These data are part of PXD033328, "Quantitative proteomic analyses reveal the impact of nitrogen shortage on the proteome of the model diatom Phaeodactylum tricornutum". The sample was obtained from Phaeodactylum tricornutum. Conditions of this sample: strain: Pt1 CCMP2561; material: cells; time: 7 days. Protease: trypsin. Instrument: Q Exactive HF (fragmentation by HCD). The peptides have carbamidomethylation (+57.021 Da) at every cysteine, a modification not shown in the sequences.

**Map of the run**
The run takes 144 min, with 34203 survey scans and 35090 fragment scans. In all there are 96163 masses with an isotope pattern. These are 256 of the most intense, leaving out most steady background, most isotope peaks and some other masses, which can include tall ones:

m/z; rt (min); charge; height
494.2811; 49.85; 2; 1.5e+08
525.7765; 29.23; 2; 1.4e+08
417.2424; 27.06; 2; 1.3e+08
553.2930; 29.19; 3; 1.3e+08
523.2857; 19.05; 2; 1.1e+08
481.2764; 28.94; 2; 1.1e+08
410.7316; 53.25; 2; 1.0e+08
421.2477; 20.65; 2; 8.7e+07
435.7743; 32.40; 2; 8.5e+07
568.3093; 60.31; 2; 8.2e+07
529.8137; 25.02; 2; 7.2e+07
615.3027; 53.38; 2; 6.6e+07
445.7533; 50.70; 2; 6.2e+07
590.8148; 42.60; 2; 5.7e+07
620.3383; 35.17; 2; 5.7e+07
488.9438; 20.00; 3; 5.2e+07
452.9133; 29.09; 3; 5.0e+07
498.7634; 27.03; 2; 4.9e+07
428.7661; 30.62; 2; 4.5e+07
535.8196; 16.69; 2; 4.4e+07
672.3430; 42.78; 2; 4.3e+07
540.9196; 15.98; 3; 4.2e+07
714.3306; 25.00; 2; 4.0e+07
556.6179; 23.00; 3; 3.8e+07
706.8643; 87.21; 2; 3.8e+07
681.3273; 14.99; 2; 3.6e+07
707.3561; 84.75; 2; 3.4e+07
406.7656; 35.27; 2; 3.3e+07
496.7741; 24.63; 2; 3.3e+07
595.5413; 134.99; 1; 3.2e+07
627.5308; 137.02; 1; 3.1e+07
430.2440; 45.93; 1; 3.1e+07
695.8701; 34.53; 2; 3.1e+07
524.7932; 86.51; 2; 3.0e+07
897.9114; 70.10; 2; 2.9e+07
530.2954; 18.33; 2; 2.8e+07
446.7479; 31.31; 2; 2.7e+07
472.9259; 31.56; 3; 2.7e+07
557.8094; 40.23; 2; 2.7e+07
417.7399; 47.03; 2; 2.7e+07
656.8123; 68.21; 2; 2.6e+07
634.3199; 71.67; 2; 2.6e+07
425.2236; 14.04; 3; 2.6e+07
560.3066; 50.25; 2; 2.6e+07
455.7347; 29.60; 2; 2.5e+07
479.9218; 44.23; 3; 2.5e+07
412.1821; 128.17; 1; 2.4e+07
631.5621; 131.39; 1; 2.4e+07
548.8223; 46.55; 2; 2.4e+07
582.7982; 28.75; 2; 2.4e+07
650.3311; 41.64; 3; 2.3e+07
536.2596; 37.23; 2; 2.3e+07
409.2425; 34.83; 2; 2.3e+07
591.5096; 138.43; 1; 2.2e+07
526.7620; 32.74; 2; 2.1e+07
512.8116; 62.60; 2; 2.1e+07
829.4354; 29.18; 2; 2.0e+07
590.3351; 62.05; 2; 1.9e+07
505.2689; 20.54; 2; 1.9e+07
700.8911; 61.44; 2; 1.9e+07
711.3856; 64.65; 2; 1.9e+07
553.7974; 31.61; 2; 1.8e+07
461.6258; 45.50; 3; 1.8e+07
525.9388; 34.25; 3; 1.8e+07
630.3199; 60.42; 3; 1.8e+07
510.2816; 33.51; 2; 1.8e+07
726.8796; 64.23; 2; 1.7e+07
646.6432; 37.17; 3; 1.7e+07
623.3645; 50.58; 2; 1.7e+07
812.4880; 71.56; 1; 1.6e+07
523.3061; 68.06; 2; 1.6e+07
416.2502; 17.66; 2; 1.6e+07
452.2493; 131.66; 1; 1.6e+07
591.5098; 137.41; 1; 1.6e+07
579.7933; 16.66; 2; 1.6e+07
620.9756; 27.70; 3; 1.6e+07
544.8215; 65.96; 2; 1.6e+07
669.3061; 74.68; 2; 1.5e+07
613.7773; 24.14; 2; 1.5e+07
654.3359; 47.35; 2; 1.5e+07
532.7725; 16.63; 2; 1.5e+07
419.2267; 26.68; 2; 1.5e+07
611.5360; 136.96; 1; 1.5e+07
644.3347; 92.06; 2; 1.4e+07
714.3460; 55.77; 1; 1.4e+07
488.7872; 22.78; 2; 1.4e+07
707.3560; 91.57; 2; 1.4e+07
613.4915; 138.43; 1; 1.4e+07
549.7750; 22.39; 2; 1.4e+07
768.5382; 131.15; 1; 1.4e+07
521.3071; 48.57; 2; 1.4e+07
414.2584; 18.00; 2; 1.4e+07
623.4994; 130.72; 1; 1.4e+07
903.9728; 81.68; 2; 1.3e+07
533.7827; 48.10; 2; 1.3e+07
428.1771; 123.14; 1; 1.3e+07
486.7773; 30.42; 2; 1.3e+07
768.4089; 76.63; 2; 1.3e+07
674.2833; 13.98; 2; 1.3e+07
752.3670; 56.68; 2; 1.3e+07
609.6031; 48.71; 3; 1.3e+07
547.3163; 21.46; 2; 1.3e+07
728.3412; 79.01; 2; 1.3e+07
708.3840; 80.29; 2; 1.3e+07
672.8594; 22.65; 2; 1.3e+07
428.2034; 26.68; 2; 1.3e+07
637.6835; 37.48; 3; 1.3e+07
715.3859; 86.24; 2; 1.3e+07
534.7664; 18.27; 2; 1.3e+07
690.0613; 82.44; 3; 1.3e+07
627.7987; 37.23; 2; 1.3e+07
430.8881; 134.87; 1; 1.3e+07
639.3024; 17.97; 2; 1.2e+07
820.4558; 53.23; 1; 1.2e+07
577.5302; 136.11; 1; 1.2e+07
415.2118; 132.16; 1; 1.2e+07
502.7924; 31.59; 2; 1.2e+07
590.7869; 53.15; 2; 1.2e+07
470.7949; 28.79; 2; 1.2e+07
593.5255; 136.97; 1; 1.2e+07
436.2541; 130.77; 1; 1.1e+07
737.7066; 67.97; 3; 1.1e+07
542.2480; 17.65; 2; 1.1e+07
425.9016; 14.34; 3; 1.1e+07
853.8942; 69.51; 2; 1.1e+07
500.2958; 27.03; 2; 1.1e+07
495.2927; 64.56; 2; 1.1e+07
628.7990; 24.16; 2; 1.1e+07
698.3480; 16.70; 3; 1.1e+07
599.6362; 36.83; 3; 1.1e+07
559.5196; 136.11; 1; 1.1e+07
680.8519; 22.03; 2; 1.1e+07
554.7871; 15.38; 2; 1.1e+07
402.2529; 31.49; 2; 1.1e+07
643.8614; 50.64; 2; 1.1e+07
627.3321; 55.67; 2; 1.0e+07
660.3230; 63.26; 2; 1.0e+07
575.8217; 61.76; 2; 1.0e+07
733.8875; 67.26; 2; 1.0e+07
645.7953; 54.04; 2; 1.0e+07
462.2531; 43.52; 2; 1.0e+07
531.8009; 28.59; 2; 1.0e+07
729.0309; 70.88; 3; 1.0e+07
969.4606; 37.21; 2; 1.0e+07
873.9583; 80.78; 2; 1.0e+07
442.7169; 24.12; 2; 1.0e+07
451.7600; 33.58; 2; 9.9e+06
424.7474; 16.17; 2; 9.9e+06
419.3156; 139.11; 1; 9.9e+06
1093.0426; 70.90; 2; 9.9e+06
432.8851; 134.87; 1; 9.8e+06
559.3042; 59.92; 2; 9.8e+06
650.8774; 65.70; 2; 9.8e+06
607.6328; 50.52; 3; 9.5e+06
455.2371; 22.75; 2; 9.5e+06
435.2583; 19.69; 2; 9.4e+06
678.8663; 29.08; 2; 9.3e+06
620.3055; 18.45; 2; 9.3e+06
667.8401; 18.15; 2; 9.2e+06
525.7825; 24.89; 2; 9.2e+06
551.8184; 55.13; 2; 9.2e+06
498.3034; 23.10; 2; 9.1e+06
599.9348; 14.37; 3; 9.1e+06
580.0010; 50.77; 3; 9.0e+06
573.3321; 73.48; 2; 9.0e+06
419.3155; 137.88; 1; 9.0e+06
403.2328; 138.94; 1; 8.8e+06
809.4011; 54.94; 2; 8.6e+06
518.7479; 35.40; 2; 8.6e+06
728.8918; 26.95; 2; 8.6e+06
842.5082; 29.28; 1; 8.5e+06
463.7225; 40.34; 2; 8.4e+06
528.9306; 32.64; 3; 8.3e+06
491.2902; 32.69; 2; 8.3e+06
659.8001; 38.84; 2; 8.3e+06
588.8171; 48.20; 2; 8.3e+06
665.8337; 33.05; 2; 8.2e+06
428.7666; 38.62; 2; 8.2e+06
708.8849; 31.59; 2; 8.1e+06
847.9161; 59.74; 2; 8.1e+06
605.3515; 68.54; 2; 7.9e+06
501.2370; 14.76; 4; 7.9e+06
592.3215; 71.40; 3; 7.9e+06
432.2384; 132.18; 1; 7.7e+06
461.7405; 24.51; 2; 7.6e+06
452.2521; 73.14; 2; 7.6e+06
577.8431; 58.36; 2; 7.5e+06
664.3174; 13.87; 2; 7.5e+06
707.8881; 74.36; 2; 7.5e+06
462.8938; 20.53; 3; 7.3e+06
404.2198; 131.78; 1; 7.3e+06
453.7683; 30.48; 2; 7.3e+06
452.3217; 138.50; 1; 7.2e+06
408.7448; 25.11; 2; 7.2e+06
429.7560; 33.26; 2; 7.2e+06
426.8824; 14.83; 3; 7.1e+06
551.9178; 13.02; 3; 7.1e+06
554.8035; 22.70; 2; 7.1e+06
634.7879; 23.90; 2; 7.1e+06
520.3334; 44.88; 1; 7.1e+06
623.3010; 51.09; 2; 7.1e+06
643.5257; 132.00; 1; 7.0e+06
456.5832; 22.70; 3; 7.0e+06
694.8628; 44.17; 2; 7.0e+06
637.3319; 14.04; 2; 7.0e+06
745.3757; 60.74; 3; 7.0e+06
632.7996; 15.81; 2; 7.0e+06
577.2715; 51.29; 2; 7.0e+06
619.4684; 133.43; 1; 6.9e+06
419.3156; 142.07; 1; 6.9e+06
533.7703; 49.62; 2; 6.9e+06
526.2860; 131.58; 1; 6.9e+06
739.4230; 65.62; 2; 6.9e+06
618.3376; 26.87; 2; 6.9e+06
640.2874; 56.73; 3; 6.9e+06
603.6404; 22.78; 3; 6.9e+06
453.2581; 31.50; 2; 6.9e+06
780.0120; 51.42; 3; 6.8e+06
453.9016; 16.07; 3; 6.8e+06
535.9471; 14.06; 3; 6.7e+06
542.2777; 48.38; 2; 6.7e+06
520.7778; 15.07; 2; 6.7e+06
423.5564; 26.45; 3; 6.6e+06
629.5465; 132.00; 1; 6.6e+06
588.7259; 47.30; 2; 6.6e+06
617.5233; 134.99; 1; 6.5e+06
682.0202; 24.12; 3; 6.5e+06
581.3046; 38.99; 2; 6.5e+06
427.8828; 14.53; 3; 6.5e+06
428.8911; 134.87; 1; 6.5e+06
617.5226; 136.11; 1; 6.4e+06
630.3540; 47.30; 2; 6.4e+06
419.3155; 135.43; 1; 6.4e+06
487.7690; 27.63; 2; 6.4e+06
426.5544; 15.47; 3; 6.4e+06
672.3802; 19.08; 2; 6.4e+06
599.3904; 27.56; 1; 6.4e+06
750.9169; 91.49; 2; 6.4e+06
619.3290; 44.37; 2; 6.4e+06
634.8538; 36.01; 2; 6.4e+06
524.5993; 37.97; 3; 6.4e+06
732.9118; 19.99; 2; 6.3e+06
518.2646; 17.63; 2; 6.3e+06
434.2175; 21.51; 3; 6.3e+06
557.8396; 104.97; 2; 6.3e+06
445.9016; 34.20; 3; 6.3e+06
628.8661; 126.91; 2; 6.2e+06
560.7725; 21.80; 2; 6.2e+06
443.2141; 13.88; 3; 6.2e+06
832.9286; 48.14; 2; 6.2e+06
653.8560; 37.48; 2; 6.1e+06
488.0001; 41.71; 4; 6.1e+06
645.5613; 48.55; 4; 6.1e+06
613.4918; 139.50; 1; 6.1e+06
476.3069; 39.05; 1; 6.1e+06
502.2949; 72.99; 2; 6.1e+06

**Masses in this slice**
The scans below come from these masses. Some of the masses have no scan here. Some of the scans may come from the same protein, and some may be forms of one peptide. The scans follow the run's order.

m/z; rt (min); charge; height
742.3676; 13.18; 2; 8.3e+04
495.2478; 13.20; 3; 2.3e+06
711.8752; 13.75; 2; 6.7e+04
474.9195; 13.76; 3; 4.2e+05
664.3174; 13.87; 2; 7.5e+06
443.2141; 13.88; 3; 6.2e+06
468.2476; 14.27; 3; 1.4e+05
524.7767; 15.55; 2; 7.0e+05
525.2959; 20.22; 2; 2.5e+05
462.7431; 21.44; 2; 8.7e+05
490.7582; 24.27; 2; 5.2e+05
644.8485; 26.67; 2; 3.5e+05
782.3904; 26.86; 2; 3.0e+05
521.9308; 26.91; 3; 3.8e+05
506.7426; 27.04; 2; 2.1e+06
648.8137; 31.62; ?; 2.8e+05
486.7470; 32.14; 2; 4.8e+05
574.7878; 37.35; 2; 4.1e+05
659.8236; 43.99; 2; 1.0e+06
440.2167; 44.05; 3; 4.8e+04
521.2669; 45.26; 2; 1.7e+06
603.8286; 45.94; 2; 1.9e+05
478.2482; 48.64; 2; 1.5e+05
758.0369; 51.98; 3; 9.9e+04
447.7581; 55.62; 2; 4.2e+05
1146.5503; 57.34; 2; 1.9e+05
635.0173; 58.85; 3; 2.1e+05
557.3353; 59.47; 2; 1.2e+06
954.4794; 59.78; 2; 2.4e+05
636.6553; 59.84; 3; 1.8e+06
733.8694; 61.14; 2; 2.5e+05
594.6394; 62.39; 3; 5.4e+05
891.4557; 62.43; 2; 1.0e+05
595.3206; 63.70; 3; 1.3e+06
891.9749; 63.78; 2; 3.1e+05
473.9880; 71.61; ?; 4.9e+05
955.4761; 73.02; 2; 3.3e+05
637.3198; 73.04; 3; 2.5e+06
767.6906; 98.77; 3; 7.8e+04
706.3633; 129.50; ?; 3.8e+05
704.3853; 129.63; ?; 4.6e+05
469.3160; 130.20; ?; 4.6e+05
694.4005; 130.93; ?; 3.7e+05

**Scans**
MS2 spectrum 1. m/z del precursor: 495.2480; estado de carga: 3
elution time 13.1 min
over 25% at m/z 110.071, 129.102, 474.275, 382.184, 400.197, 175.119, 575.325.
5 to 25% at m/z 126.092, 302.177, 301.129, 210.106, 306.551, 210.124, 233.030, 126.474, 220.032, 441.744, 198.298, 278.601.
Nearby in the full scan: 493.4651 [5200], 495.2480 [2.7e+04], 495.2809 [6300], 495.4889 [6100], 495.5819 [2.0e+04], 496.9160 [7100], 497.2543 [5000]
Interpreted peaks:
| m/z | ion |
|---|---|
| 175.119 | y1 |
| 474.275 | y5 |
| 575.325 | y6 |
| 301.129 | b2 |
| 400.197 | b3 |
| 382.184 | b3-H2O |
| 110.071 | immonium H |
Ranked matches:
* HYVPAEDPTGGGKR, 90%
Protein: HMG box domain-containing protein (PHATRDRAFT_24886, B7FQD6)

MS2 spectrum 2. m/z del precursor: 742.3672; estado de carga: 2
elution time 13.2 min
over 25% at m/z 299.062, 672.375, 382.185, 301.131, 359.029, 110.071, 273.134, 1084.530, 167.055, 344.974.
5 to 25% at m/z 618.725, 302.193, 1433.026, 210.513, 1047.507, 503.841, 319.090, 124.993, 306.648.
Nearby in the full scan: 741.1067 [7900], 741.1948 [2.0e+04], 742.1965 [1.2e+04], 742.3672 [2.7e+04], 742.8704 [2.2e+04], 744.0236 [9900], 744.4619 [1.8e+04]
Interpreted peaks:
| m/z | ion |
|---|---|
| 672.375 | y7 |
| 1084.530 | y11 |
| 301.131 | b2 |
| 382.185 | b3-H2O |
| 273.134 | a2 |
| 110.071 | immonium H |
Ranked matches:
* HYVPAEDPTGGGKR, 60%
Protein: HMG box domain-containing protein (PHATRDRAFT_24886, B7FQD6), if the peptide is right

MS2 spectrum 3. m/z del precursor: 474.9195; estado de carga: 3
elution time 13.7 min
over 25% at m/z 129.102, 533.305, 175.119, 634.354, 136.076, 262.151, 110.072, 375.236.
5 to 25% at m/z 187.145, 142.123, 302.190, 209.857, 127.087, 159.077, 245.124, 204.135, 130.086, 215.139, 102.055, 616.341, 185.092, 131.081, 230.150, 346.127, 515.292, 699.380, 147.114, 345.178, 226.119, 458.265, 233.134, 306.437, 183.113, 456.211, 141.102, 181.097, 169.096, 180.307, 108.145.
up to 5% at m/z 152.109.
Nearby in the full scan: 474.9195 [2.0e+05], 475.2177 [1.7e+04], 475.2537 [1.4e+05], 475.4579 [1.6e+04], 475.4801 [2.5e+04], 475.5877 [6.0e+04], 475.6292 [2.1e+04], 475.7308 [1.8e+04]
Interpreted peaks:
| m/z | ion |
|---|---|
| 175.119 | y1 |
| 262.151 | y2 |
| 375.236 | y3 |
| 533.305 | y5 |
| 634.354 | y6 |
| 215.139 | b2 |
| 458.265 | b4 |
| 245.124 | y2-NH3 |
| 515.292 | y5-H2O |
| 616.341 | y6-H2O |
| 187.145 | a2 |
| 131.081 | internal-TG-CO |
| 159.077 | internal-TG |
| 230.150 | internal-TK |
| 345.178 | internal-TKD |
| 346.127 | internal-DET |
| 102.055 | immonium E |
Ranked matches:
* LTKDETTTGTLSR, 99%
Protein: PDZ domain-containing protein (PHATRDRAFT_47657, B7G4F8)

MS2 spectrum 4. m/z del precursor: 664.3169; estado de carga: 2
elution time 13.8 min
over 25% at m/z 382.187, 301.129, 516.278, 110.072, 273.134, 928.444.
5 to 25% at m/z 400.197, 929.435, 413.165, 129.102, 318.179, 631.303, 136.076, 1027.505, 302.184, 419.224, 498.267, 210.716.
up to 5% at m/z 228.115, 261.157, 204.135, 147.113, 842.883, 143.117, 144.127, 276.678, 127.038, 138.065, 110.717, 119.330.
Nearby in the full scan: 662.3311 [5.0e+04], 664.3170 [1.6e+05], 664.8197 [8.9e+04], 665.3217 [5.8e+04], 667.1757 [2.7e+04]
Against scan 1, this peptide measures about 156.10 Da lighter. Shared peaks include scan 1's b2 and b3. Shifted by that mass: scan 1's y5 to 318.179 (y4 here), y6 to 419.224 (y5 here).
Interpreted peaks:
| m/z | ion |
|---|---|
| 147.113 | y1 |
| 204.135 | y2 |
| 261.157 | y3 |
| 318.179 | y4 |
| 419.224 | y5 |
| 516.278 | y6 |
| 631.303 | y7 |
| 928.444 | y10 |
| 1027.505 | y11 |
| 301.129 | b2 |
| 400.197 | b3 |
| 129.102 | y1-H2O |
| 498.267 | y6-H2O |
| 382.187 | b3-H2O |
| 273.134 | a2 |
| 413.165 | internal-PAED |
| 110.072 | immonium H |
| 136.076 | immonium Y |
Ranked matches:
* HYVPAEDPTGGGK, 99%
Protein: HMG box domain-containing protein (PHATRDRAFT_24886, B7FQD6)

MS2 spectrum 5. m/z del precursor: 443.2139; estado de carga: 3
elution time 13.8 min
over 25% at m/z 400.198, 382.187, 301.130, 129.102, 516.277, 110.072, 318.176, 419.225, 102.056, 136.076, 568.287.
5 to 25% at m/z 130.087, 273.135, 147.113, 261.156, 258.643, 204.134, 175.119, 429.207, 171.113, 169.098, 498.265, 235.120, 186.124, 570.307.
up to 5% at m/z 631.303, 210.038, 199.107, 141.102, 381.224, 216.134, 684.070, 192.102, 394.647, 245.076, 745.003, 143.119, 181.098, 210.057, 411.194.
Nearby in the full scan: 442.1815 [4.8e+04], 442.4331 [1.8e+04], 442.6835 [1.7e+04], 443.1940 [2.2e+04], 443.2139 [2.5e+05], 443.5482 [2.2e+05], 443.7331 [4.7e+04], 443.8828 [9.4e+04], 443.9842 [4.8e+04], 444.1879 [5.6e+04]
The same neutral mass as scan 4, at another charge and at about the same time. The peaks in common include that scan's b3, y1, y2, y3, y4, y5, y6 and y7.
Interpreted peaks:
| m/z | ion |
|---|---|
| 147.113 | y1 |
| 204.134 | y2 |
| 261.156 | y3 |
| 318.176 | y4 |
| 419.225 | y5 |
| 516.277 | y6 |
| 258.643 | y6²⁺ |
| 631.303 | y7 |
| 301.130 | b2 |
| 400.198 | b3 |
| 568.287 | b5 |
| 129.102 | y1-H2O |
| 130.087 | y1-NH3 |
| 186.124 | y2-H2O |
| 498.265 | y6-H2O |
| 382.187 | b3-H2O |
| 273.135 | a2 |
| 141.102 | internal-PA-CO |
| 169.098 | internal-PA |
| 171.113 | internal-PT-CO |
| 181.098 | internal-PT-H2O |
| 199.107 | internal-PT |
| 245.076 | internal-ED |
| 102.056 | immonium E |
| 110.072 | immonium H |
| 136.076 | immonium Y |
Ranked matches:
* HYVPAEDPTGGGK, 99%
Protein: HMG box domain-containing protein (PHATRDRAFT_24886, B7FQD6)

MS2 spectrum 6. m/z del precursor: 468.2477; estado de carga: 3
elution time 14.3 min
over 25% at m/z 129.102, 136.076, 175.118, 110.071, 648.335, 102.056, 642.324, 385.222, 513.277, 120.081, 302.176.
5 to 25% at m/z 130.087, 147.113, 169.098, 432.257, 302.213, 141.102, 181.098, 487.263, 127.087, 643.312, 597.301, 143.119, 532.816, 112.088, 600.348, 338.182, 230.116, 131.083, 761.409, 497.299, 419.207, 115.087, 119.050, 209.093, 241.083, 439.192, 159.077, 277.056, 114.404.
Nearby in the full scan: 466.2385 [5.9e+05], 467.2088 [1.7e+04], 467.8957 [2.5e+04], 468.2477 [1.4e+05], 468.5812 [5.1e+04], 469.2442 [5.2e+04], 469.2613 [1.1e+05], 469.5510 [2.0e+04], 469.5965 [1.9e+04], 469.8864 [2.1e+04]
Interpreted peaks:
| m/z | ion |
|---|---|
| 175.118 | y1 |
| 432.257 | y3 |
| 648.335 | y5 |
| 761.409 | y6 |
| 385.222 | b3 |
| 513.277 | b4 |
| 642.324 | b5 |
| 127.087 | b2-NH3²⁺ |
| 102.056 | immonium E |
| 112.088 | immonium R-NH3 |
Ranked matches:
* RLDQELSEKER, 99%
Protein: Uncharacterized protein (PTTT1_LOCUS42411, A0A8J9TJZ8)

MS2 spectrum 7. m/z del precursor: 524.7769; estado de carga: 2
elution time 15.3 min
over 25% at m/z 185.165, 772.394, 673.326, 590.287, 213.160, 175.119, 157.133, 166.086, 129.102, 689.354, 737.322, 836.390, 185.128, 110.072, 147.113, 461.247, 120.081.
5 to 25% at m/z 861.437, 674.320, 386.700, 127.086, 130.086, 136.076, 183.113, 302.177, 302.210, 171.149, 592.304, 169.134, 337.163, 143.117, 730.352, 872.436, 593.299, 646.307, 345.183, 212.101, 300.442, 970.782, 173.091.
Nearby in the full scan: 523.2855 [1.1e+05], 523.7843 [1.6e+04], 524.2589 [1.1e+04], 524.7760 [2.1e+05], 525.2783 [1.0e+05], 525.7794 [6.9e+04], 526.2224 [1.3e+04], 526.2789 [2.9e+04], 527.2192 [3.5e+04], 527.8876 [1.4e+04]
Interpreted peaks:
| m/z | ion |
|---|---|
| 175.119 | y1 |
| 461.247 | y4 |
| 590.287 | y5 |
| 737.322 | y6 |
| 836.390 | y7 |
| 213.160 | b2 |
| 673.326 | y6-CH4SO |
| 772.394 | y7-CH4SO |
| 185.165 | a2 |
Ranked matches:
* LVVM(+15.99)ENTAR, 99%
Protein: Small ribosomal subunit protein bS16c (rps16, Q5D704)

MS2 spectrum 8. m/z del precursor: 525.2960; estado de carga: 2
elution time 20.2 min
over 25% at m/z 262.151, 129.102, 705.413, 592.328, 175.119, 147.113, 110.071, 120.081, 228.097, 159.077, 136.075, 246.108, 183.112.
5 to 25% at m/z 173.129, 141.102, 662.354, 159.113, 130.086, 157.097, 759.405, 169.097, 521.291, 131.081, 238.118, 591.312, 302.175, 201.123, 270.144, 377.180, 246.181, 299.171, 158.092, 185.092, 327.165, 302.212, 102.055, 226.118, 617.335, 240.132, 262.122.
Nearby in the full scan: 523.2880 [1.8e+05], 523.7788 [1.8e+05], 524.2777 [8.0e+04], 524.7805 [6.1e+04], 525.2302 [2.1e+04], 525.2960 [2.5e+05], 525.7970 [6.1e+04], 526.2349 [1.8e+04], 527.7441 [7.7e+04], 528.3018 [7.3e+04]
Interpreted peaks:
| m/z | ion |
|---|---|
| 147.113 | y1 |
| 246.181 | y2 |
| 521.291 | y5 |
| 592.328 | y6 |
| 705.413 | y7 |
| 159.077 | b2 |
| 246.108 | b3 |
| 129.102 | y1-H2O |
| 130.086 | y1-NH3 |
| 228.097 | b3-H2O |
| 327.165 | b4-H2O |
| 131.081 | a2 |
Ranked matches:
* TGSVLASTSVK, 99%
Protein: Uncharacterized protein (PHATRDRAFT_44399, B7FTY9)

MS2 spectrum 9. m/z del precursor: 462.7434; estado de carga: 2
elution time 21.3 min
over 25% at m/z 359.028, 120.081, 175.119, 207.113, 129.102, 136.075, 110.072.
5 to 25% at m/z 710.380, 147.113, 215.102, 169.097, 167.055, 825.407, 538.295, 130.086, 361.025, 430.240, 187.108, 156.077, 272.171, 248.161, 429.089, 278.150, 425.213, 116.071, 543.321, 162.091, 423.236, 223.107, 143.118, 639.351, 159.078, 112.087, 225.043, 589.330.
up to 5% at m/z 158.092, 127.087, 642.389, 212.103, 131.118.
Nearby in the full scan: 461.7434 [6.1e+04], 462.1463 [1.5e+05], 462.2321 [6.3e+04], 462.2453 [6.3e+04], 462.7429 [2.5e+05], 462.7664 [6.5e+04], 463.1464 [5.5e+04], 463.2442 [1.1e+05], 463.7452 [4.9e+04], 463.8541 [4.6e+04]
Interpreted peaks:
| m/z | ion |
|---|---|
| 175.119 | y1 |
| 425.213 | y3 |
| 538.295 | y4 |
| 639.351 | y5 |
| 710.380 | y6 |
| 825.407 | y7 |
| 215.102 | b2 |
| 158.092 | y1-NH3 |
| 187.108 | a2 |
| 112.087 | immonium R-NH3 |
| 136.075 | immonium Y |
Ranked matches:
* VDATISYR, 99%
Protein: Calcineurin-like phosphoesterase domain-containing protein (PHATRDRAFT_48680, B7G833)

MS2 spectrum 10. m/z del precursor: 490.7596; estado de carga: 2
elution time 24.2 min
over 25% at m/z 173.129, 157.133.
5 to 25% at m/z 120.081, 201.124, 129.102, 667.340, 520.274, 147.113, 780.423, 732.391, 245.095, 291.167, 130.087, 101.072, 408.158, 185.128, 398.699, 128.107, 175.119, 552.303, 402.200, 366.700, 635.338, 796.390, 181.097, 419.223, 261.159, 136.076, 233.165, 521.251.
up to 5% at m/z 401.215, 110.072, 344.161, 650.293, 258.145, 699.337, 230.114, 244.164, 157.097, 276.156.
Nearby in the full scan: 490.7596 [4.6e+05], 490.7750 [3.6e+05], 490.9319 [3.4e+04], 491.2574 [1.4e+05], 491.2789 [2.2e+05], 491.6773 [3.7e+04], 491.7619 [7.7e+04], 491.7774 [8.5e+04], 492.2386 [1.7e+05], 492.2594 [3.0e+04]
Interpreted peaks:
| m/z | ion |
|---|---|
| 147.113 | y1 |
| 276.156 | y2 |
| 552.303 | y4 |
| 699.337 | y5 |
| 796.390 | y6 |
| 398.699 | y6²⁺ |
| 185.128 | b2 |
| 129.102 | y1-H2O |
| 130.087 | y1-NH3 |
| 258.145 | y2-H2O |
| 635.338 | y5-CH4SO |
| 732.391 | y6-CH4SO |
| 366.700 | y6-CH4SO²⁺ |
| 157.133 | a2 |
| 408.158 | internal-PM(+15.99)Y |
| 136.076 | immonium Y |
Ranked matches:
* IAPM(+15.99)YLEK, 99%
Protein: 3-dehydroquinate synthase, chloroplastic (AroB, B7G177)
Looks chimeric with: TVIFTQGSK (2+, m/z 490.77): b2 201.124, y3 291.167, y4 419.223, y5 520.274, y6 667.340, y7 780.423

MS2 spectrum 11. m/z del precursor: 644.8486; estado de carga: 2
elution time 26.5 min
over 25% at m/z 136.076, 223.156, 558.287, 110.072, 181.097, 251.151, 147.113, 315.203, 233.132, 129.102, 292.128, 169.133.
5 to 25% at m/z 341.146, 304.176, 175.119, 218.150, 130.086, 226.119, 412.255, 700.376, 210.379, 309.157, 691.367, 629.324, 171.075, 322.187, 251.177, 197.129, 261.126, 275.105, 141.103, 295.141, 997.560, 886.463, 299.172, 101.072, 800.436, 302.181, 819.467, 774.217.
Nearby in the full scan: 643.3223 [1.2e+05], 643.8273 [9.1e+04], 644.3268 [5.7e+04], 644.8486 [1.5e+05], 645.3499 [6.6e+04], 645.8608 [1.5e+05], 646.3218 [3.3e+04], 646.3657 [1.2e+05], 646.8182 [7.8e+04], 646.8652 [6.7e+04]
Interpreted peaks:
| m/z | ion |
|---|---|
| 147.113 | y1 |
| 218.150 | y2 |
| 315.203 | y3 |
| 322.187 | y6²⁺ |
| 997.560 | y10 |
| 292.128 | b2 |
| 129.102 | y1-H2O |
| 130.086 | y1-NH3 |
| 275.105 | b2-NH3 |
| 299.172 | internal-QLG |
| 101.072 | immonium Q |
| 136.076 | immonium Y |
Ranked matches:
* YQLGSPQTVPAK, 90%
Protein: Protein kinase domain-containing protein (PHATRDRAFT_45008, B7FV98)

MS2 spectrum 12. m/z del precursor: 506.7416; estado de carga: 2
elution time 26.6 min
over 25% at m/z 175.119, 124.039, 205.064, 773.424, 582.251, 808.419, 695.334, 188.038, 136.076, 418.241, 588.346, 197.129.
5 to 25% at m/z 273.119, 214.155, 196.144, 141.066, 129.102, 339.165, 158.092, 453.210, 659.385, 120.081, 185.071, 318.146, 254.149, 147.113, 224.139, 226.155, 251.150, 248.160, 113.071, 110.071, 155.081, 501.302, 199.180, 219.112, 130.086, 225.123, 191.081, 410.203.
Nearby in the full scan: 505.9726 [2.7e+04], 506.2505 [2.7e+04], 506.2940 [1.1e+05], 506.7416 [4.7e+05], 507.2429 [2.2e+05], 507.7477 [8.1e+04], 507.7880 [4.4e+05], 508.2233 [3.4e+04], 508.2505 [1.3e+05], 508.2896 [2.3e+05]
Interpreted peaks:
| m/z | ion |
|---|---|
| 175.119 | y1 |
| 453.210 | y3 |
| 582.251 | y4 |
| 695.334 | y5 |
| 808.419 | y6 |
| 205.064 | b2 |
| 318.146 | b3 |
| 158.092 | y1-NH3 |
| 273.119 | y2-NH3 |
| 339.165 | y5-H2O²⁺ |
| 141.066 | b2-CH4SO |
| 254.149 | b3-CH4SO |
| 136.076 | immonium Y |
Ranked matches:
* GM(+15.99)LIEYDR, 99%
Protein: Calcineurin-like phosphoesterase domain-containing protein (PHATRDRAFT_48680, B7G833)

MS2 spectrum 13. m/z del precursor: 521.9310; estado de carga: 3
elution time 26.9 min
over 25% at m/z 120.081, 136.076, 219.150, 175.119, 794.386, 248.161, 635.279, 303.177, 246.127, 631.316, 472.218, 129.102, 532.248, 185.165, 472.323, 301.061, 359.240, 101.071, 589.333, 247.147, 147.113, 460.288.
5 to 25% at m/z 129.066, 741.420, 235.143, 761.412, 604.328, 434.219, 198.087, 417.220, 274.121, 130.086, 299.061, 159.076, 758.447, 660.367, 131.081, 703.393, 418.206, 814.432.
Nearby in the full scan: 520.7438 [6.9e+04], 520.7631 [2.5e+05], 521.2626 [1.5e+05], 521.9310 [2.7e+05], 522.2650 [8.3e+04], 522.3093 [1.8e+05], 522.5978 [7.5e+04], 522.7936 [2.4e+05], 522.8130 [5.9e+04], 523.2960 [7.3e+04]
Interpreted peaks:
| m/z | ion |
|---|---|
| 175.119 | y1 |
| 460.288 | y4 |
| 589.333 | y5 |
| 660.367 | y6 |
| 761.412 | y7 |
| 472.218 | b4 |
| 635.279 | b5 |
| 136.076 | immonium Y |
Ranked matches:
* AREDYPATAEATLR, 99%
Protein: Plastid lipid-associated protein/fibrillin conserved domain-containing protein (PTTT1_LOCUS33885, A0A8J9X5W4)

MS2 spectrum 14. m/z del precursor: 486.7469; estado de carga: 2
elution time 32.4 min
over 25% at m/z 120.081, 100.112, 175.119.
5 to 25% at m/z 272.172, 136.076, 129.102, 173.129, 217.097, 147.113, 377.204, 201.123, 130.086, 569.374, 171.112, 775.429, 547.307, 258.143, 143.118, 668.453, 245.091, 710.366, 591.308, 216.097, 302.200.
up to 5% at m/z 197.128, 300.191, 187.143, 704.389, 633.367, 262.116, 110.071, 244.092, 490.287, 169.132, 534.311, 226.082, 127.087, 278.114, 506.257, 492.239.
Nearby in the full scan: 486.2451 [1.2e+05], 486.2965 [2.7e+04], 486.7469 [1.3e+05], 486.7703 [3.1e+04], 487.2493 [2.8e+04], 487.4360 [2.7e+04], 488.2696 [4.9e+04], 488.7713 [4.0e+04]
Interpreted peaks:
| m/z | ion |
|---|---|
| 147.113 | y1 |
| 377.204 | y3 |
| 490.287 | y4 |
| 547.307 | y5 |
| 710.366 | y6 |
| 262.116 | b2 |
| 129.102 | y1-H2O |
| 130.086 | y1-NH3 |
| 258.143 | y2-H2O |
| 245.091 | b2-NH3 |
| 143.118 | internal-GL-CO |
| 171.112 | internal-GL |
| 278.114 | internal-NY |
| 120.081 | immonium F |
| 136.076 | immonium Y |
Ranked matches:
* FNYGLTEK isolated at M+1, 99%
Protein: Small ribosomal subunit protein uS4c (rps4, A0T0H2)

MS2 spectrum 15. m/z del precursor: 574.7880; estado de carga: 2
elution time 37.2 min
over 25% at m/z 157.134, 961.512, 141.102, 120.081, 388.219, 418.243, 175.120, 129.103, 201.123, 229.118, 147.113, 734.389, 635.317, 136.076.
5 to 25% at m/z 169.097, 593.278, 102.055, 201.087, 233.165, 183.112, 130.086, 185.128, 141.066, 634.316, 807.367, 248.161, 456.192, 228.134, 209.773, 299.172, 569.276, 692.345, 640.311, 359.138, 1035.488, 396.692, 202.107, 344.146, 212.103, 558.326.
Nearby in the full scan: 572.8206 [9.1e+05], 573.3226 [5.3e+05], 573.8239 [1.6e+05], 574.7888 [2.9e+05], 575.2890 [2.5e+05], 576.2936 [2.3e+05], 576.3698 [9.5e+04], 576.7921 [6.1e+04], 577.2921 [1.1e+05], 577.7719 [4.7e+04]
Interpreted peaks:
| m/z | ion |
|---|---|
| 147.113 | y1 |
| 248.161 | y2 |
| 593.278 | y5 |
| 692.345 | y6 |
| 807.367 | y7 |
| 1035.488 | y9 |
| 229.118 | b2 |
| 129.103 | y1-H2O |
| 130.086 | y1-NH3 |
| 201.123 | a2 |
| 102.055 | immonium E |
Ranked matches:
* IDLDVTEDTK, 99%
Protein: Calcineurin-like phosphoesterase domain-containing protein (PHATRDRAFT_48680, B7G833)

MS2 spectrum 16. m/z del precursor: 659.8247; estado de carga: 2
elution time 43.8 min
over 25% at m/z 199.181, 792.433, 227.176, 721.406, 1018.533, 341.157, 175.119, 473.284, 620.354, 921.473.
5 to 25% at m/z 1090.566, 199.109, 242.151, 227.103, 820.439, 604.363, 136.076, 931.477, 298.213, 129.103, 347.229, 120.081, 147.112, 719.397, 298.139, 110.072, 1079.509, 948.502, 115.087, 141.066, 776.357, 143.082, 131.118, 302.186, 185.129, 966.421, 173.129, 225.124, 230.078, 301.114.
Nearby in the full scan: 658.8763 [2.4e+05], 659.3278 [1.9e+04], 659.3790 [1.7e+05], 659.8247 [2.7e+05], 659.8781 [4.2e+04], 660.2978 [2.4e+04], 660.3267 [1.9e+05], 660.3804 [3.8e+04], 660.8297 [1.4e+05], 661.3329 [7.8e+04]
Interpreted peaks:
| m/z | ion |
|---|---|
| 175.119 | y1 |
| 473.284 | y5 |
| 620.354 | y6 |
| 721.406 | y7 |
| 792.433 | y8 |
| 921.473 | y9 |
| 1018.533 | y10 |
| 301.114 | b3 |
| 242.151 | internal-GIA |
| 298.139 | internal-PEA |
| 120.081 | immonium F |
Ranked matches:
* ADNPEATFGGIAR, 99%
Protein: HMG box domain-containing protein (PHATRDRAFT_24886, B7FQD6)

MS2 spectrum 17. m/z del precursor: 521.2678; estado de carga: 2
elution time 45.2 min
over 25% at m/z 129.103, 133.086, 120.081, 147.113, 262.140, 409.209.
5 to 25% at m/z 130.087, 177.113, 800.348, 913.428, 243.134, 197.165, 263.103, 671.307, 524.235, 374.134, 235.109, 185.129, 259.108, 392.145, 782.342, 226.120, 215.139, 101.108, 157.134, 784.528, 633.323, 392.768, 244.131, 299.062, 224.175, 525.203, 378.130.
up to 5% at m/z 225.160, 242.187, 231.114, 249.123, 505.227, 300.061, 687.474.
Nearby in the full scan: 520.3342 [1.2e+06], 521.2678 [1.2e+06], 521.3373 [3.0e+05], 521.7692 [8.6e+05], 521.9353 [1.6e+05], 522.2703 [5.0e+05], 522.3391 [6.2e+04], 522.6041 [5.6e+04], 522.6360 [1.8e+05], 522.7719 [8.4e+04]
Interpreted peaks:
| m/z | ion |
|---|---|
| 147.113 | y1 |
| 262.140 | y2 |
| 409.209 | y3 |
| 524.235 | y4 |
| 671.307 | y5 |
| 800.348 | y6 |
| 913.428 | y7 |
| 242.187 | b2 |
| 633.323 | b5 |
| 129.103 | y1-H2O |
| 130.087 | y1-NH3 |
| 244.131 | y2-H2O |
| 782.342 | y6-H2O |
| 224.175 | b2-H2O |
| 225.160 | b2-NH3 |
| 101.108 | a1 |
| 215.139 | internal-LE-CO |
| 235.109 | internal-FD-CO |
| 243.134 | internal-LE |
| 263.103 | internal-FD |
| 374.134 | internal-EFD-H2O |
| 378.130 | internal-DFD |
| 392.145 | internal-EFD |
| 505.227 | internal-LEFD |
| 120.081 | immonium F |
Ranked matches:
* KLEFDFDK, 99%
Protein: Plastid lipid-associated protein/fibrillin conserved domain-containing protein (PTTT1_LOCUS33885, A0A8J9X5W4)

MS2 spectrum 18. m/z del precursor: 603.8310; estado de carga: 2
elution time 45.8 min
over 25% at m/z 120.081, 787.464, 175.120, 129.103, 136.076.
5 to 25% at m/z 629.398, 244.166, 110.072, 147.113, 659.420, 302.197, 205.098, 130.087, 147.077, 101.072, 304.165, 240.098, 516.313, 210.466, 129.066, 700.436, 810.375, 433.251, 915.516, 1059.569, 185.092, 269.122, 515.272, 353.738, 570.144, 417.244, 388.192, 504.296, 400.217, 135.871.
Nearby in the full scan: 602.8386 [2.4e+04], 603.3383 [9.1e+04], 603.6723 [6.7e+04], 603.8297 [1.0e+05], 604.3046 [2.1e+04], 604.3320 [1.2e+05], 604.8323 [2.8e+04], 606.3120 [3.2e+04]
Interpreted peaks:
| m/z | ion |
|---|---|
| 175.120 | y1 |
| 304.165 | y2 |
| 417.244 | y3 |
| 516.313 | y4 |
| 629.398 | y5 |
| 700.436 | y6 |
| 787.464 | y7 |
| 915.516 | y8 |
| 1059.569 | y10 |
| 205.098 | b2 |
| 400.217 | y3-NH3 |
| 101.072 | immonium Q |
| 120.081 | immonium F |
Ranked matches:
* FGSQSALVLER, 90%
Protein: Protein kinase domain-containing protein (PHATRDRAFT_45008, B7FV98)

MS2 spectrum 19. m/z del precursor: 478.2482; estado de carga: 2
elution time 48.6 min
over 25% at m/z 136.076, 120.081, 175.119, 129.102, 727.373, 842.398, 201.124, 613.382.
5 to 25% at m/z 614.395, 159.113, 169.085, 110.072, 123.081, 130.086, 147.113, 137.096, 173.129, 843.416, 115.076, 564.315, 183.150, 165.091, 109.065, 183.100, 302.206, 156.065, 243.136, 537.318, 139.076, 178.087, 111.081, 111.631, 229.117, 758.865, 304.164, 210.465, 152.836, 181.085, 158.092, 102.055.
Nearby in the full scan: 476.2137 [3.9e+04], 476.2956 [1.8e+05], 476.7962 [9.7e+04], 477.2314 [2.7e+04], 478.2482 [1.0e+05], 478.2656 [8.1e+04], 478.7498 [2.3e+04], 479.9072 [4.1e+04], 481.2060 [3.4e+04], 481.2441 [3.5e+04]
Interpreted peaks:
| m/z | ion |
|---|---|
| 175.119 | y1 |
| 304.164 | y2 |
| 564.315 | y4 |
| 727.373 | y5 |
| 842.398 | y6 |
| 229.117 | b2 |
| 158.092 | y1-NH3 |
| 201.124 | a2 |
| 102.055 | immonium E |
| 120.081 | immonium F |
| 136.076 | immonium Y |
Ranked matches:
* IDYFIER, 98%
Protein: Uncharacterized protein (PTTT1_LOCUS26850, A0A8J9S8I7)

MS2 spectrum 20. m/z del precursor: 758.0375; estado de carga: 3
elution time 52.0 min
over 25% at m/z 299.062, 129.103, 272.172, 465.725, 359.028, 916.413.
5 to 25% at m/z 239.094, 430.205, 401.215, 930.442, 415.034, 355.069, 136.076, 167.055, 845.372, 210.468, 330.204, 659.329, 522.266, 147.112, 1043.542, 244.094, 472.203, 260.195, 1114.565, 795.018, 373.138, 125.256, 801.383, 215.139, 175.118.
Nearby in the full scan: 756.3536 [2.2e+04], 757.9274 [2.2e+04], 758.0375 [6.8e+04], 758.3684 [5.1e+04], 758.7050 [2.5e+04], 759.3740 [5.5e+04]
Interpreted peaks:
| m/z | ion |
|---|---|
| 175.118 | y1 |
| 272.172 | y2 |
| 401.215 | y3 |
| 845.372 | y7 |
| 916.413 | y8 |
| 659.329 | b6 |
| 430.205 | b8²⁺ |
| 930.442 | b9 |
| 465.725 | b9²⁺ |
| 522.266 | b10²⁺ |
| 1114.565 | b11 |
| 215.139 | a2 |
Ranked matches:
* LEAHHAAEALAEIAQNSDEPR, 99%
Protein: Uncharacterized protein (PHATRDRAFT_44399, B7FTY9)

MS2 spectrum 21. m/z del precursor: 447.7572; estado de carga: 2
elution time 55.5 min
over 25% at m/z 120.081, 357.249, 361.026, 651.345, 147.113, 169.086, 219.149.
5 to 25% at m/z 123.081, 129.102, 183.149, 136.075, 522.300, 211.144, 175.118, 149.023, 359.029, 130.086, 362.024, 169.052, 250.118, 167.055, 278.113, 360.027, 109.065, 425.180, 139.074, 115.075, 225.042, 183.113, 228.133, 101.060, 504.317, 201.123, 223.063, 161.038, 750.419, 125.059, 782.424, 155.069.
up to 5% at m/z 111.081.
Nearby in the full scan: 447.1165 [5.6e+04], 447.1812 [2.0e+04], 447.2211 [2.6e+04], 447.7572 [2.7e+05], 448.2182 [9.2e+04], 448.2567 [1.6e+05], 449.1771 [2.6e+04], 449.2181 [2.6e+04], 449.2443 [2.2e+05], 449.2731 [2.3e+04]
Interpreted peaks:
| m/z | ion |
|---|---|
| 147.113 | y1 |
| 357.249 | y3 |
| 504.317 | y4 |
| 228.133 | b2 |
| 129.102 | y1-H2O |
| 130.086 | y1-NH3 |
| 425.180 | internal-NYF |
| 120.081 | immonium F |
| 136.075 | immonium Y |
Ranked matches:
* INYFPIK, 95%
Protein: Plastid lipid-associated protein/fibrillin conserved domain-containing protein (PTTT1_LOCUS33885, A0A8J9X5W4)

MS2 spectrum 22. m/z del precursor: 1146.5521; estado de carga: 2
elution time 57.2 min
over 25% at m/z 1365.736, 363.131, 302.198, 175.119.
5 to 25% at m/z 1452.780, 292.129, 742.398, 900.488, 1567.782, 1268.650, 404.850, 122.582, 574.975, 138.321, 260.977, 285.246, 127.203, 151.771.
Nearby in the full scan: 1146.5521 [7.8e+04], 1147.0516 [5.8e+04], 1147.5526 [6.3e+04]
Interpreted peaks:
| m/z | ion |
|---|---|
| 175.119 | y1 |
| 900.488 | y7 |
| 1365.736 | y12 |
| 1452.780 | y13 |
| 1567.782 | y14 |
| 363.131 | b3 |
| 292.129 | internal-QY |
Ranked matches:
* M(+15.99)SQYQADSPPSLALQQQIDR, 90%
Protein: Photosystem I reaction center subunit III (psaF, A0A6B9XQR9)

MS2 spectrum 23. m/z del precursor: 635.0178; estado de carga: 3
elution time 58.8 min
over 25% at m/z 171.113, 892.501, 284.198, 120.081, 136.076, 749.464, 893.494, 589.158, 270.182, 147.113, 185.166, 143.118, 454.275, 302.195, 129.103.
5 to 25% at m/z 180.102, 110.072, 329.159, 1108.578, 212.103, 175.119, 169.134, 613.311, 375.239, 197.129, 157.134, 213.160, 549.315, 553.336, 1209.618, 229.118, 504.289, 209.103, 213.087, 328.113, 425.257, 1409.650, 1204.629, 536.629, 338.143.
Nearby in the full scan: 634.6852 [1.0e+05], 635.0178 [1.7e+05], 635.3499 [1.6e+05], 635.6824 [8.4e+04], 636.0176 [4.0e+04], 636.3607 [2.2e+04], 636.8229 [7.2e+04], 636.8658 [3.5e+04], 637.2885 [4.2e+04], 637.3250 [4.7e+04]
Interpreted peaks:
| m/z | ion |
|---|---|
| 147.113 | y1 |
| 454.275 | y4 |
| 553.336 | y5 |
| 749.464 | y7 |
| 375.239 | y7²⁺ |
| 1204.629 | y12 |
| 171.113 | b2 |
| 270.182 | b3 |
| 129.103 | y1-H2O |
| 143.118 | a2 |
| 328.113 | internal-PDD |
| 504.289 | internal-PVVHA |
| 110.072 | immonium H |
Ranked matches:
* LGVVIDTPDDGAPVVHAVK isolated at M+1, 90%
Protein: PDZ domain-containing protein (PHATRDRAFT_47657, B7G4F8)

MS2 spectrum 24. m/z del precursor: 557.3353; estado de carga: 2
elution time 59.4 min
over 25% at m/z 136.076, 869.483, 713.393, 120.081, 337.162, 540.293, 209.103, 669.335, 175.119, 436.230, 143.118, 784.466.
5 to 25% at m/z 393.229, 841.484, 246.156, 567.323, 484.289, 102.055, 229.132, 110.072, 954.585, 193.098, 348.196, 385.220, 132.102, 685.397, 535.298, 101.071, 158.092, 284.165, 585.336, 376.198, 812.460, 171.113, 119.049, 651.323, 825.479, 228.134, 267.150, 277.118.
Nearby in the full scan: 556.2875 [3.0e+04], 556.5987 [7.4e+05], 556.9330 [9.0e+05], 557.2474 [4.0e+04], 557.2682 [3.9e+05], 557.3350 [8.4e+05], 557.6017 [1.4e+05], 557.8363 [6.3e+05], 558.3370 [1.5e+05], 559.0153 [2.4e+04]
Interpreted peaks:
| m/z | ion |
|---|---|
| 132.102 | y1 |
| 385.220 | b3 |
| 484.289 | b4 |
| 585.336 | b5 |
| 713.393 | b6 |
| 812.460 | b7 |
| 869.483 | b8 |
| 567.323 | b5-H2O |
| 284.165 | b5-H2O²⁺ |
| 348.196 | b6-H2O²⁺ |
| 685.397 | a6 |
| 784.466 | a7 |
| 841.484 | a8 |
| 101.071 | immonium Q |
| 102.055 | immonium E |
Ranked matches:
* RVEVTQVGIL, 99%
Protein: Uncharacterized protein (PHATRDRAFT_47491, B7G3J3)
Looks chimeric with: AHQVVEDGYEFFAR (3+, m/z 556.60): y1 175.119, b2 209.103, y2 246.156, b3 337.162, b4 436.230, b5 535.298, y4 540.293, y5 669.335

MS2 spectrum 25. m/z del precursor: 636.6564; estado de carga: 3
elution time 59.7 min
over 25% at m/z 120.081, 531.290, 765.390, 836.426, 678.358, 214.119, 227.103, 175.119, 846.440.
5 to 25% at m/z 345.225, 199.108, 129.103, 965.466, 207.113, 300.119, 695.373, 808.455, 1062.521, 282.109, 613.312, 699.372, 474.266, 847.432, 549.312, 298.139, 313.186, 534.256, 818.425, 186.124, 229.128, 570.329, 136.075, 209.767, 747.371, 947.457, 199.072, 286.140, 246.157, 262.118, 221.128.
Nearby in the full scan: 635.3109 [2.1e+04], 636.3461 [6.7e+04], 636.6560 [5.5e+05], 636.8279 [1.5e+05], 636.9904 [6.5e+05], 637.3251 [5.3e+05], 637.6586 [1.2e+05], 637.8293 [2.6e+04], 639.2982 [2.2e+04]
Interpreted peaks:
| m/z | ion |
|---|---|
| 175.119 | y1 |
| 246.157 | y2 |
| 345.225 | y3 |
| 474.266 | y4 |
| 531.290 | y5 |
| 678.358 | y6 |
| 765.390 | y7 |
| 836.426 | y8 |
| 965.466 | y9 |
| 1062.521 | y10 |
| 214.119 | b2 |
| 313.186 | b3 |
| 570.329 | b5 |
| 699.372 | b6 |
| 846.440 | b7 |
| 229.128 | y2-NH3 |
| 747.371 | y7-H2O |
| 818.425 | y8-H2O |
| 947.457 | y9-H2O |
| 186.124 | a2 |
| 199.108 | internal-PE-CO |
| 227.103 | internal-PE |
| 286.140 | internal-GEV |
| 298.139 | internal-PEA |
| 534.256 | internal-KEEF |
| 120.081 | immonium F |
Ranked matches:
* VNVKEEFPEASFGEVAR, 99%
Protein: HMG box domain-containing protein (PHATRDRAFT_24886, B7FQD6)

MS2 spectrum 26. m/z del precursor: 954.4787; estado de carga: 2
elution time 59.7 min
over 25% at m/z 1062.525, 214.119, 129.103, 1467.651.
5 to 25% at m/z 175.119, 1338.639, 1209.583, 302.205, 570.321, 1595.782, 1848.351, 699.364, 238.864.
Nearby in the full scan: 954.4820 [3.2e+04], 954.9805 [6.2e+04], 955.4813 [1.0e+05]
The same neutral mass as scan 25, at another charge and at about the same time. The peaks in common include that scan's b2, b5, b6, y1 and y10.
Interpreted peaks:
| m/z | ion |
|---|---|
| 175.119 | y1 |
| 1062.525 | y10 |
| 1209.583 | y11 |
| 1338.639 | y12 |
| 1467.651 | y13 |
| 1595.782 | y14 |
| 214.119 | b2 |
| 570.321 | b5 |
| 699.364 | b6 |
Ranked matches:
* VNVKEEFPEASFGEVAR, 90%
Protein: HMG box domain-containing protein (PHATRDRAFT_24886, B7FQD6)

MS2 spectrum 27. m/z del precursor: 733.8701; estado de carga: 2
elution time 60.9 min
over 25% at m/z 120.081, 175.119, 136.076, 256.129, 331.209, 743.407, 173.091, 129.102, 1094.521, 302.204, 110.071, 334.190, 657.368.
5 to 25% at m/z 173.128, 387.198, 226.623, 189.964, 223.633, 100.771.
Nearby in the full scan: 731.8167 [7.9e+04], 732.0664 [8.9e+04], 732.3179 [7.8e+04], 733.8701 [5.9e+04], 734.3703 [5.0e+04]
Interpreted peaks:
| m/z | ion |
|---|---|
| 175.119 | y1 |
| 331.209 | y3 |
| 743.407 | y7 |
| 1094.521 | y10 |
| 173.091 | b2 |
| 256.129 | b3-H2O |
| 120.081 | immonium F |
Ranked matches:
* TATVGFM(+15.99)SPLDGVR, 90%
Protein: peptide-methionine (S)-S-oxide reductase (PTTT1_LOCUS25920, A0A8J9TDY2)

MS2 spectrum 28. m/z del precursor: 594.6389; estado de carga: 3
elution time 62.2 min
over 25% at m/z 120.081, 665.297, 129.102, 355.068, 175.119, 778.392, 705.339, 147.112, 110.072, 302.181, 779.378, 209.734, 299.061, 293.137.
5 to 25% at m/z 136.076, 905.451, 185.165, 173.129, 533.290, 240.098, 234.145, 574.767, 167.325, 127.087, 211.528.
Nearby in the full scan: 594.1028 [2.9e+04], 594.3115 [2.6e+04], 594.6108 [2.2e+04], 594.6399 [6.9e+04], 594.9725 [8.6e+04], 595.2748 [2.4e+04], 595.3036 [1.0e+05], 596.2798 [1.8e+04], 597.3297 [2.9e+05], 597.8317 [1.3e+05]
Interpreted peaks:
| m/z | ion |
|---|---|
| 147.112 | y1 |
| 234.145 | y2 |
| 533.290 | y5 |
| 705.339 | y7 |
| 905.451 | y9 |
| 665.297 | b7 |
| 778.392 | b8 |
| 129.102 | y1-H2O |
| 110.072 | immonium H |
Ranked matches:
* ADHGNVALVSLGDLGESK, 90%
Protein: Calcineurin-like phosphoesterase domain-containing protein (PHATRDRAFT_48680, B7G833)

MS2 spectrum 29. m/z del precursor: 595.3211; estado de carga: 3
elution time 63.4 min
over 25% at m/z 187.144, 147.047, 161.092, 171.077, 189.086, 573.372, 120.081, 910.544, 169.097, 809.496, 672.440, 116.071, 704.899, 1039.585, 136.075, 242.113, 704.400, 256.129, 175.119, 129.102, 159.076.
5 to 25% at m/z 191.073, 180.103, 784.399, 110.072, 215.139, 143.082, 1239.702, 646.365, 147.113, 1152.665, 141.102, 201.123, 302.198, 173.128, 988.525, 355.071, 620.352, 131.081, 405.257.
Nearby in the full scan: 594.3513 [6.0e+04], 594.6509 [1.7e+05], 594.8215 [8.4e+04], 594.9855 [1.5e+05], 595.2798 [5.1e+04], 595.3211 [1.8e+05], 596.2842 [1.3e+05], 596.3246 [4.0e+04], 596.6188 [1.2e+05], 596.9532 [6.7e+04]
Interpreted peaks:
| m/z | ion |
|---|---|
| 175.119 | y1 |
| 573.372 | y5 |
| 672.440 | y6 |
| 809.496 | y7 |
| 405.257 | y7²⁺ |
| 910.544 | y8 |
| 1039.585 | y9 |
| 1152.665 | y10 |
| 1239.702 | y11 |
| 620.352 | y11²⁺ |
| 704.400 | y13²⁺ |
| 189.086 | b2 |
| 171.077 | b2-H2O |
| 242.113 | b3-H2O |
| 161.092 | a2 |
| 131.081 | internal-SA-CO |
| 141.102 | internal-PA-CO |
| 159.076 | internal-SA |
| 169.097 | internal-PA |
| 173.128 | internal-SL-CO |
| 187.144 | internal-LT-CO |
| 201.123 | internal-SL |
| 215.139 | internal-LT |
| 256.129 | internal-PAS |
| 110.072 | immonium H |
| 704.899 | y13²⁺ 13C |
Ranked matches:
* TSADPASLETHVALLTR isolated at M+2, 99%
Protein: Plastid lipid-associated protein/fibrillin conserved domain-containing protein (PTTT1_LOCUS33885, A0A8J9X5W4)

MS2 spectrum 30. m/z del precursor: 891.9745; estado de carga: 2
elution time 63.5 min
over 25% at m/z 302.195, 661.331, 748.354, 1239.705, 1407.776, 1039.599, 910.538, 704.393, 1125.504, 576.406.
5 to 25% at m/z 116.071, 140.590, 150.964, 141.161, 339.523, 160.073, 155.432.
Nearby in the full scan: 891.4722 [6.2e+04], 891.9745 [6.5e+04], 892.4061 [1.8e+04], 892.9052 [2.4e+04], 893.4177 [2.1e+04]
Interpreted peaks:
| m/z | ion |
|---|---|
| 910.538 | y8 |
| 1039.599 | y9 |
| 1239.705 | y11 |
| 1407.776 | y13 |
| 704.393 | y13²⁺ |
Ranked matches:
* TSADPASLETHVALLTR isolated at M+1, 90%
Protein: Plastid lipid-associated protein/fibrillin conserved domain-containing protein (PTTT1_LOCUS33885, A0A8J9X5W4)

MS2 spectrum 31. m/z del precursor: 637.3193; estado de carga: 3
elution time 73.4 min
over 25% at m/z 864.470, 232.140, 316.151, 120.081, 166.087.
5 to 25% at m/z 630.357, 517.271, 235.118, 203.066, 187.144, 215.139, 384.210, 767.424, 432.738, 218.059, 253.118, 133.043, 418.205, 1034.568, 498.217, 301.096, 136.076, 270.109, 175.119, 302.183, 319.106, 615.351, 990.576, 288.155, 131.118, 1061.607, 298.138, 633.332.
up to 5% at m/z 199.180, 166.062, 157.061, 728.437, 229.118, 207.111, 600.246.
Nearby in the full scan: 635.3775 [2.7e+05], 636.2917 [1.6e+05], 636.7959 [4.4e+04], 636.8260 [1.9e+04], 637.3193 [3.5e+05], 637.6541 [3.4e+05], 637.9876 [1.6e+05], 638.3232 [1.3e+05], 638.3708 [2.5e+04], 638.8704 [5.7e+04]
Interpreted peaks:
| m/z | ion |
|---|---|
| 175.119 | y1 |
| 232.140 | y2 |
| 418.205 | y4 |
| 517.271 | y5 |
| 630.357 | y6 |
| 384.210 | y7²⁺ |
| 864.470 | y8 |
| 432.738 | y8²⁺ |
| 1034.568 | y10 |
| 203.066 | b2 |
| 316.151 | b3 |
| 298.138 | b3-H2O |
| 288.155 | a3 |
| 218.059 | internal-CG |
| 229.118 | internal-DL |
| 235.118 | internal-PH |
| 301.096 | internal-CGT-H2O |
| 319.106 | internal-CGT |
| 633.332 | internal-PHLVAD |
| 133.043 | immonium C(cam) |
Ranked matches:
* SDLLCGTEGLPHLVADGR, 99%
Protein: Photosystem I reaction center subunit III (psaF, A0A6B9XQR9)

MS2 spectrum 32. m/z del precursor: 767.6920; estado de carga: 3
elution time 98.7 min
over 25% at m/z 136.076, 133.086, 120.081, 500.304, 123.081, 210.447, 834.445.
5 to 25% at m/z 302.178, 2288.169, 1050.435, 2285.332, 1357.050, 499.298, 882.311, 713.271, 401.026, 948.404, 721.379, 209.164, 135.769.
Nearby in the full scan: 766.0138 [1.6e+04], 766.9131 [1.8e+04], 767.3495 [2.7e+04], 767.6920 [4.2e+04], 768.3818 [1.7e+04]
Interpreted peaks: none made
Ranked matches: unknown

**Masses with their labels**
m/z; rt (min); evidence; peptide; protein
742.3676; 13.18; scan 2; HYVPAEDPTGGGKR (uncertain); HMG box domain-containing protein (B7FQD6), if the peptide is right
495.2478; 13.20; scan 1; HYVPAEDPTGGGKR; HMG box domain-containing protein (B7FQD6)
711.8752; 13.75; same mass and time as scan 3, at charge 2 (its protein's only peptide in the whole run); LTKDETTTGTLSR; PDZ domain-containing protein (B7G4F8) (rests on one peptide)
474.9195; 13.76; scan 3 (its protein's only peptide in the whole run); LTKDETTTGTLSR; PDZ domain-containing protein (B7G4F8) (rests on one peptide)
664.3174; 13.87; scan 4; HYVPAEDPTGGGK; HMG box domain-containing protein (B7FQD6)
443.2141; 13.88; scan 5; HYVPAEDPTGGGK; HMG box domain-containing protein (B7FQD6)
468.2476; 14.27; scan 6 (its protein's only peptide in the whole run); RLDQELSEKER; Uncharacterized protein (A0A8J9TJZ8) (rests on one peptide)
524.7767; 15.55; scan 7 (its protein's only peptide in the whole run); LVVM(+15.99)ENTAR; rps16 (rests on one peptide)
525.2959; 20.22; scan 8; TGSVLASTSVK; Uncharacterized protein (B7FTY9)
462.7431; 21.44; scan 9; VDATISYR; Calcineurin-like phosphoesterase domain-containing protein (B7G833)
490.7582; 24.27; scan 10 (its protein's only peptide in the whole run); IAPM(+15.99)YLEK; AroB (rests on one peptide)
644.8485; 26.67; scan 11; YQLGSPQTVPAK; Protein kinase domain-containing protein (B7FV98)
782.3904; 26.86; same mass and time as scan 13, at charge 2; AREDYPATAEATLR; Plastid lipid-associated protein/fibrillin conserved domain-containing protein (A0A8J9X5W4)
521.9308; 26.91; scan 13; AREDYPATAEATLR; Plastid lipid-associated protein/fibrillin conserved domain-containing protein (A0A8J9X5W4)
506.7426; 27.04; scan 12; GM(+15.99)LIEYDR; Calcineurin-like phosphoesterase domain-containing protein (B7G833)
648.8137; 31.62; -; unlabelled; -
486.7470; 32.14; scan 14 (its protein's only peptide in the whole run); FNYGLTEK isolated at M+1; rps4 (rests on one peptide)
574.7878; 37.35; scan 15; IDLDVTEDTK; Calcineurin-like phosphoesterase domain-containing protein (B7G833)
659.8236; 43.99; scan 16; ADNPEATFGGIAR; HMG box domain-containing protein (B7FQD6)
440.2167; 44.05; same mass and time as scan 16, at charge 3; ADNPEATFGGIAR; HMG box domain-containing protein (B7FQD6)
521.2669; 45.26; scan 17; KLEFDFDK; Plastid lipid-associated protein/fibrillin conserved domain-containing protein (A0A8J9X5W4)
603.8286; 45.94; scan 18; FGSQSALVLER; Protein kinase domain-containing protein (B7FV98)
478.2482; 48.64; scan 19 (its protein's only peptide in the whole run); IDYFIER; Uncharacterized protein (A0A8J9S8I7) (rests on one peptide)
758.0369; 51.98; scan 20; LEAHHAAEALAEIAQNSDEPR; Uncharacterized protein (B7FTY9)
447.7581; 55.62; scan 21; INYFPIK; Plastid lipid-associated protein/fibrillin conserved domain-containing protein (A0A8J9X5W4)
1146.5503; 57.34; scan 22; M(+15.99)SQYQADSPPSLALQQQIDR; psaF
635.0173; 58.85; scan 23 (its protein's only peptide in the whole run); LGVVIDTPDDGAPVVHAVK isolated at M+1; PDZ domain-containing protein (B7G4F8) (rests on one peptide)
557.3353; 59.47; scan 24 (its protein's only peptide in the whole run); RVEVTQVGIL; Uncharacterized protein (B7G3J3) (rests on one peptide)
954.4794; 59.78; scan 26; VNVKEEFPEASFGEVAR; HMG box domain-containing protein (B7FQD6)
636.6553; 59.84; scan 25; VNVKEEFPEASFGEVAR; HMG box domain-containing protein (B7FQD6)
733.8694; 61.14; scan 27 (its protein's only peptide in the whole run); TATVGFM(+15.99)SPLDGVR; peptide-methionine (S)-S-oxide reductase (A0A8J9TDY2) (rests on one peptide)
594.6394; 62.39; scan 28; ADHGNVALVSLGDLGESK; Calcineurin-like phosphoesterase domain-containing protein (B7G833)
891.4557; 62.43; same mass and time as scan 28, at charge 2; ADHGNVALVSLGDLGESK; Calcineurin-like phosphoesterase domain-containing protein (B7G833)
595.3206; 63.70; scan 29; TSADPASLETHVALLTR isolated at M+2; Plastid lipid-associated protein/fibrillin conserved domain-containing protein (A0A8J9X5W4)
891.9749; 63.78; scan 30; TSADPASLETHVALLTR isolated at M+1; Plastid lipid-associated protein/fibrillin conserved domain-containing protein (A0A8J9X5W4)
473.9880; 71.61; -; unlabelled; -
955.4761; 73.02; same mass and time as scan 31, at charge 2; SDLLCGTEGLPHLVADGR; psaF
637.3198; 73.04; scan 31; SDLLCGTEGLPHLVADGR; psaF
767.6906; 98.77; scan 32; unlabelled; -
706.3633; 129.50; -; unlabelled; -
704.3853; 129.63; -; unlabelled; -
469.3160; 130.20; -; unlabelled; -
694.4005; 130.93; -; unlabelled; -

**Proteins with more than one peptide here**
- Scans 1, 4, 5, 16, 25 and 26: 4 peptides of HMG box domain-containing protein (PHATRDRAFT_24886, B7FQD6). These scans cover residues 57-73, 107-120 and 150-162 of its 200 residues. Scan 2 may belong here too.
- Scans 3 and 23: 2 peptides of PDZ domain-containing protein (PHATRDRAFT_47657, B7G4F8). These scans cover residues 463-475 and 508-526 of its 583 residues.
- Scans 8 and 20: 2 peptides of Uncharacterized protein (PHATRDRAFT_44399, B7FTY9). These scans cover residues 642-662 and 752-762 of its 1386 residues.
- Scans 9, 12, 15 and 28: 4 peptides of Calcineurin-like phosphoesterase domain-containing protein (PHATRDRAFT_48680, B7G833). These scans cover residues 74-91, 342-349, 400-409 and 425-432 of its 571 residues.
- Scans 11 and 18: 2 peptides of Protein kinase domain-containing protein (PHATRDRAFT_45008, B7FV98). These scans cover residues 150-161 and 284-294 of its 480 residues.
- Scans 13, 17, 21, 29 and 30: 4 peptides of Plastid lipid-associated protein/fibrillin conserved domain-containing protein (PTTT1_LOCUS33885, A0A8J9X5W4). These scans cover residues 47-63, 90-103, 127-133 and 173-180 of its 253 residues.
- Scans 22 and 31: 2 peptides of Photosystem I reaction center subunit III (psaF, A0A6B9XQR9). These scans cover residues 53-72 and 83-100 of its 185 residues.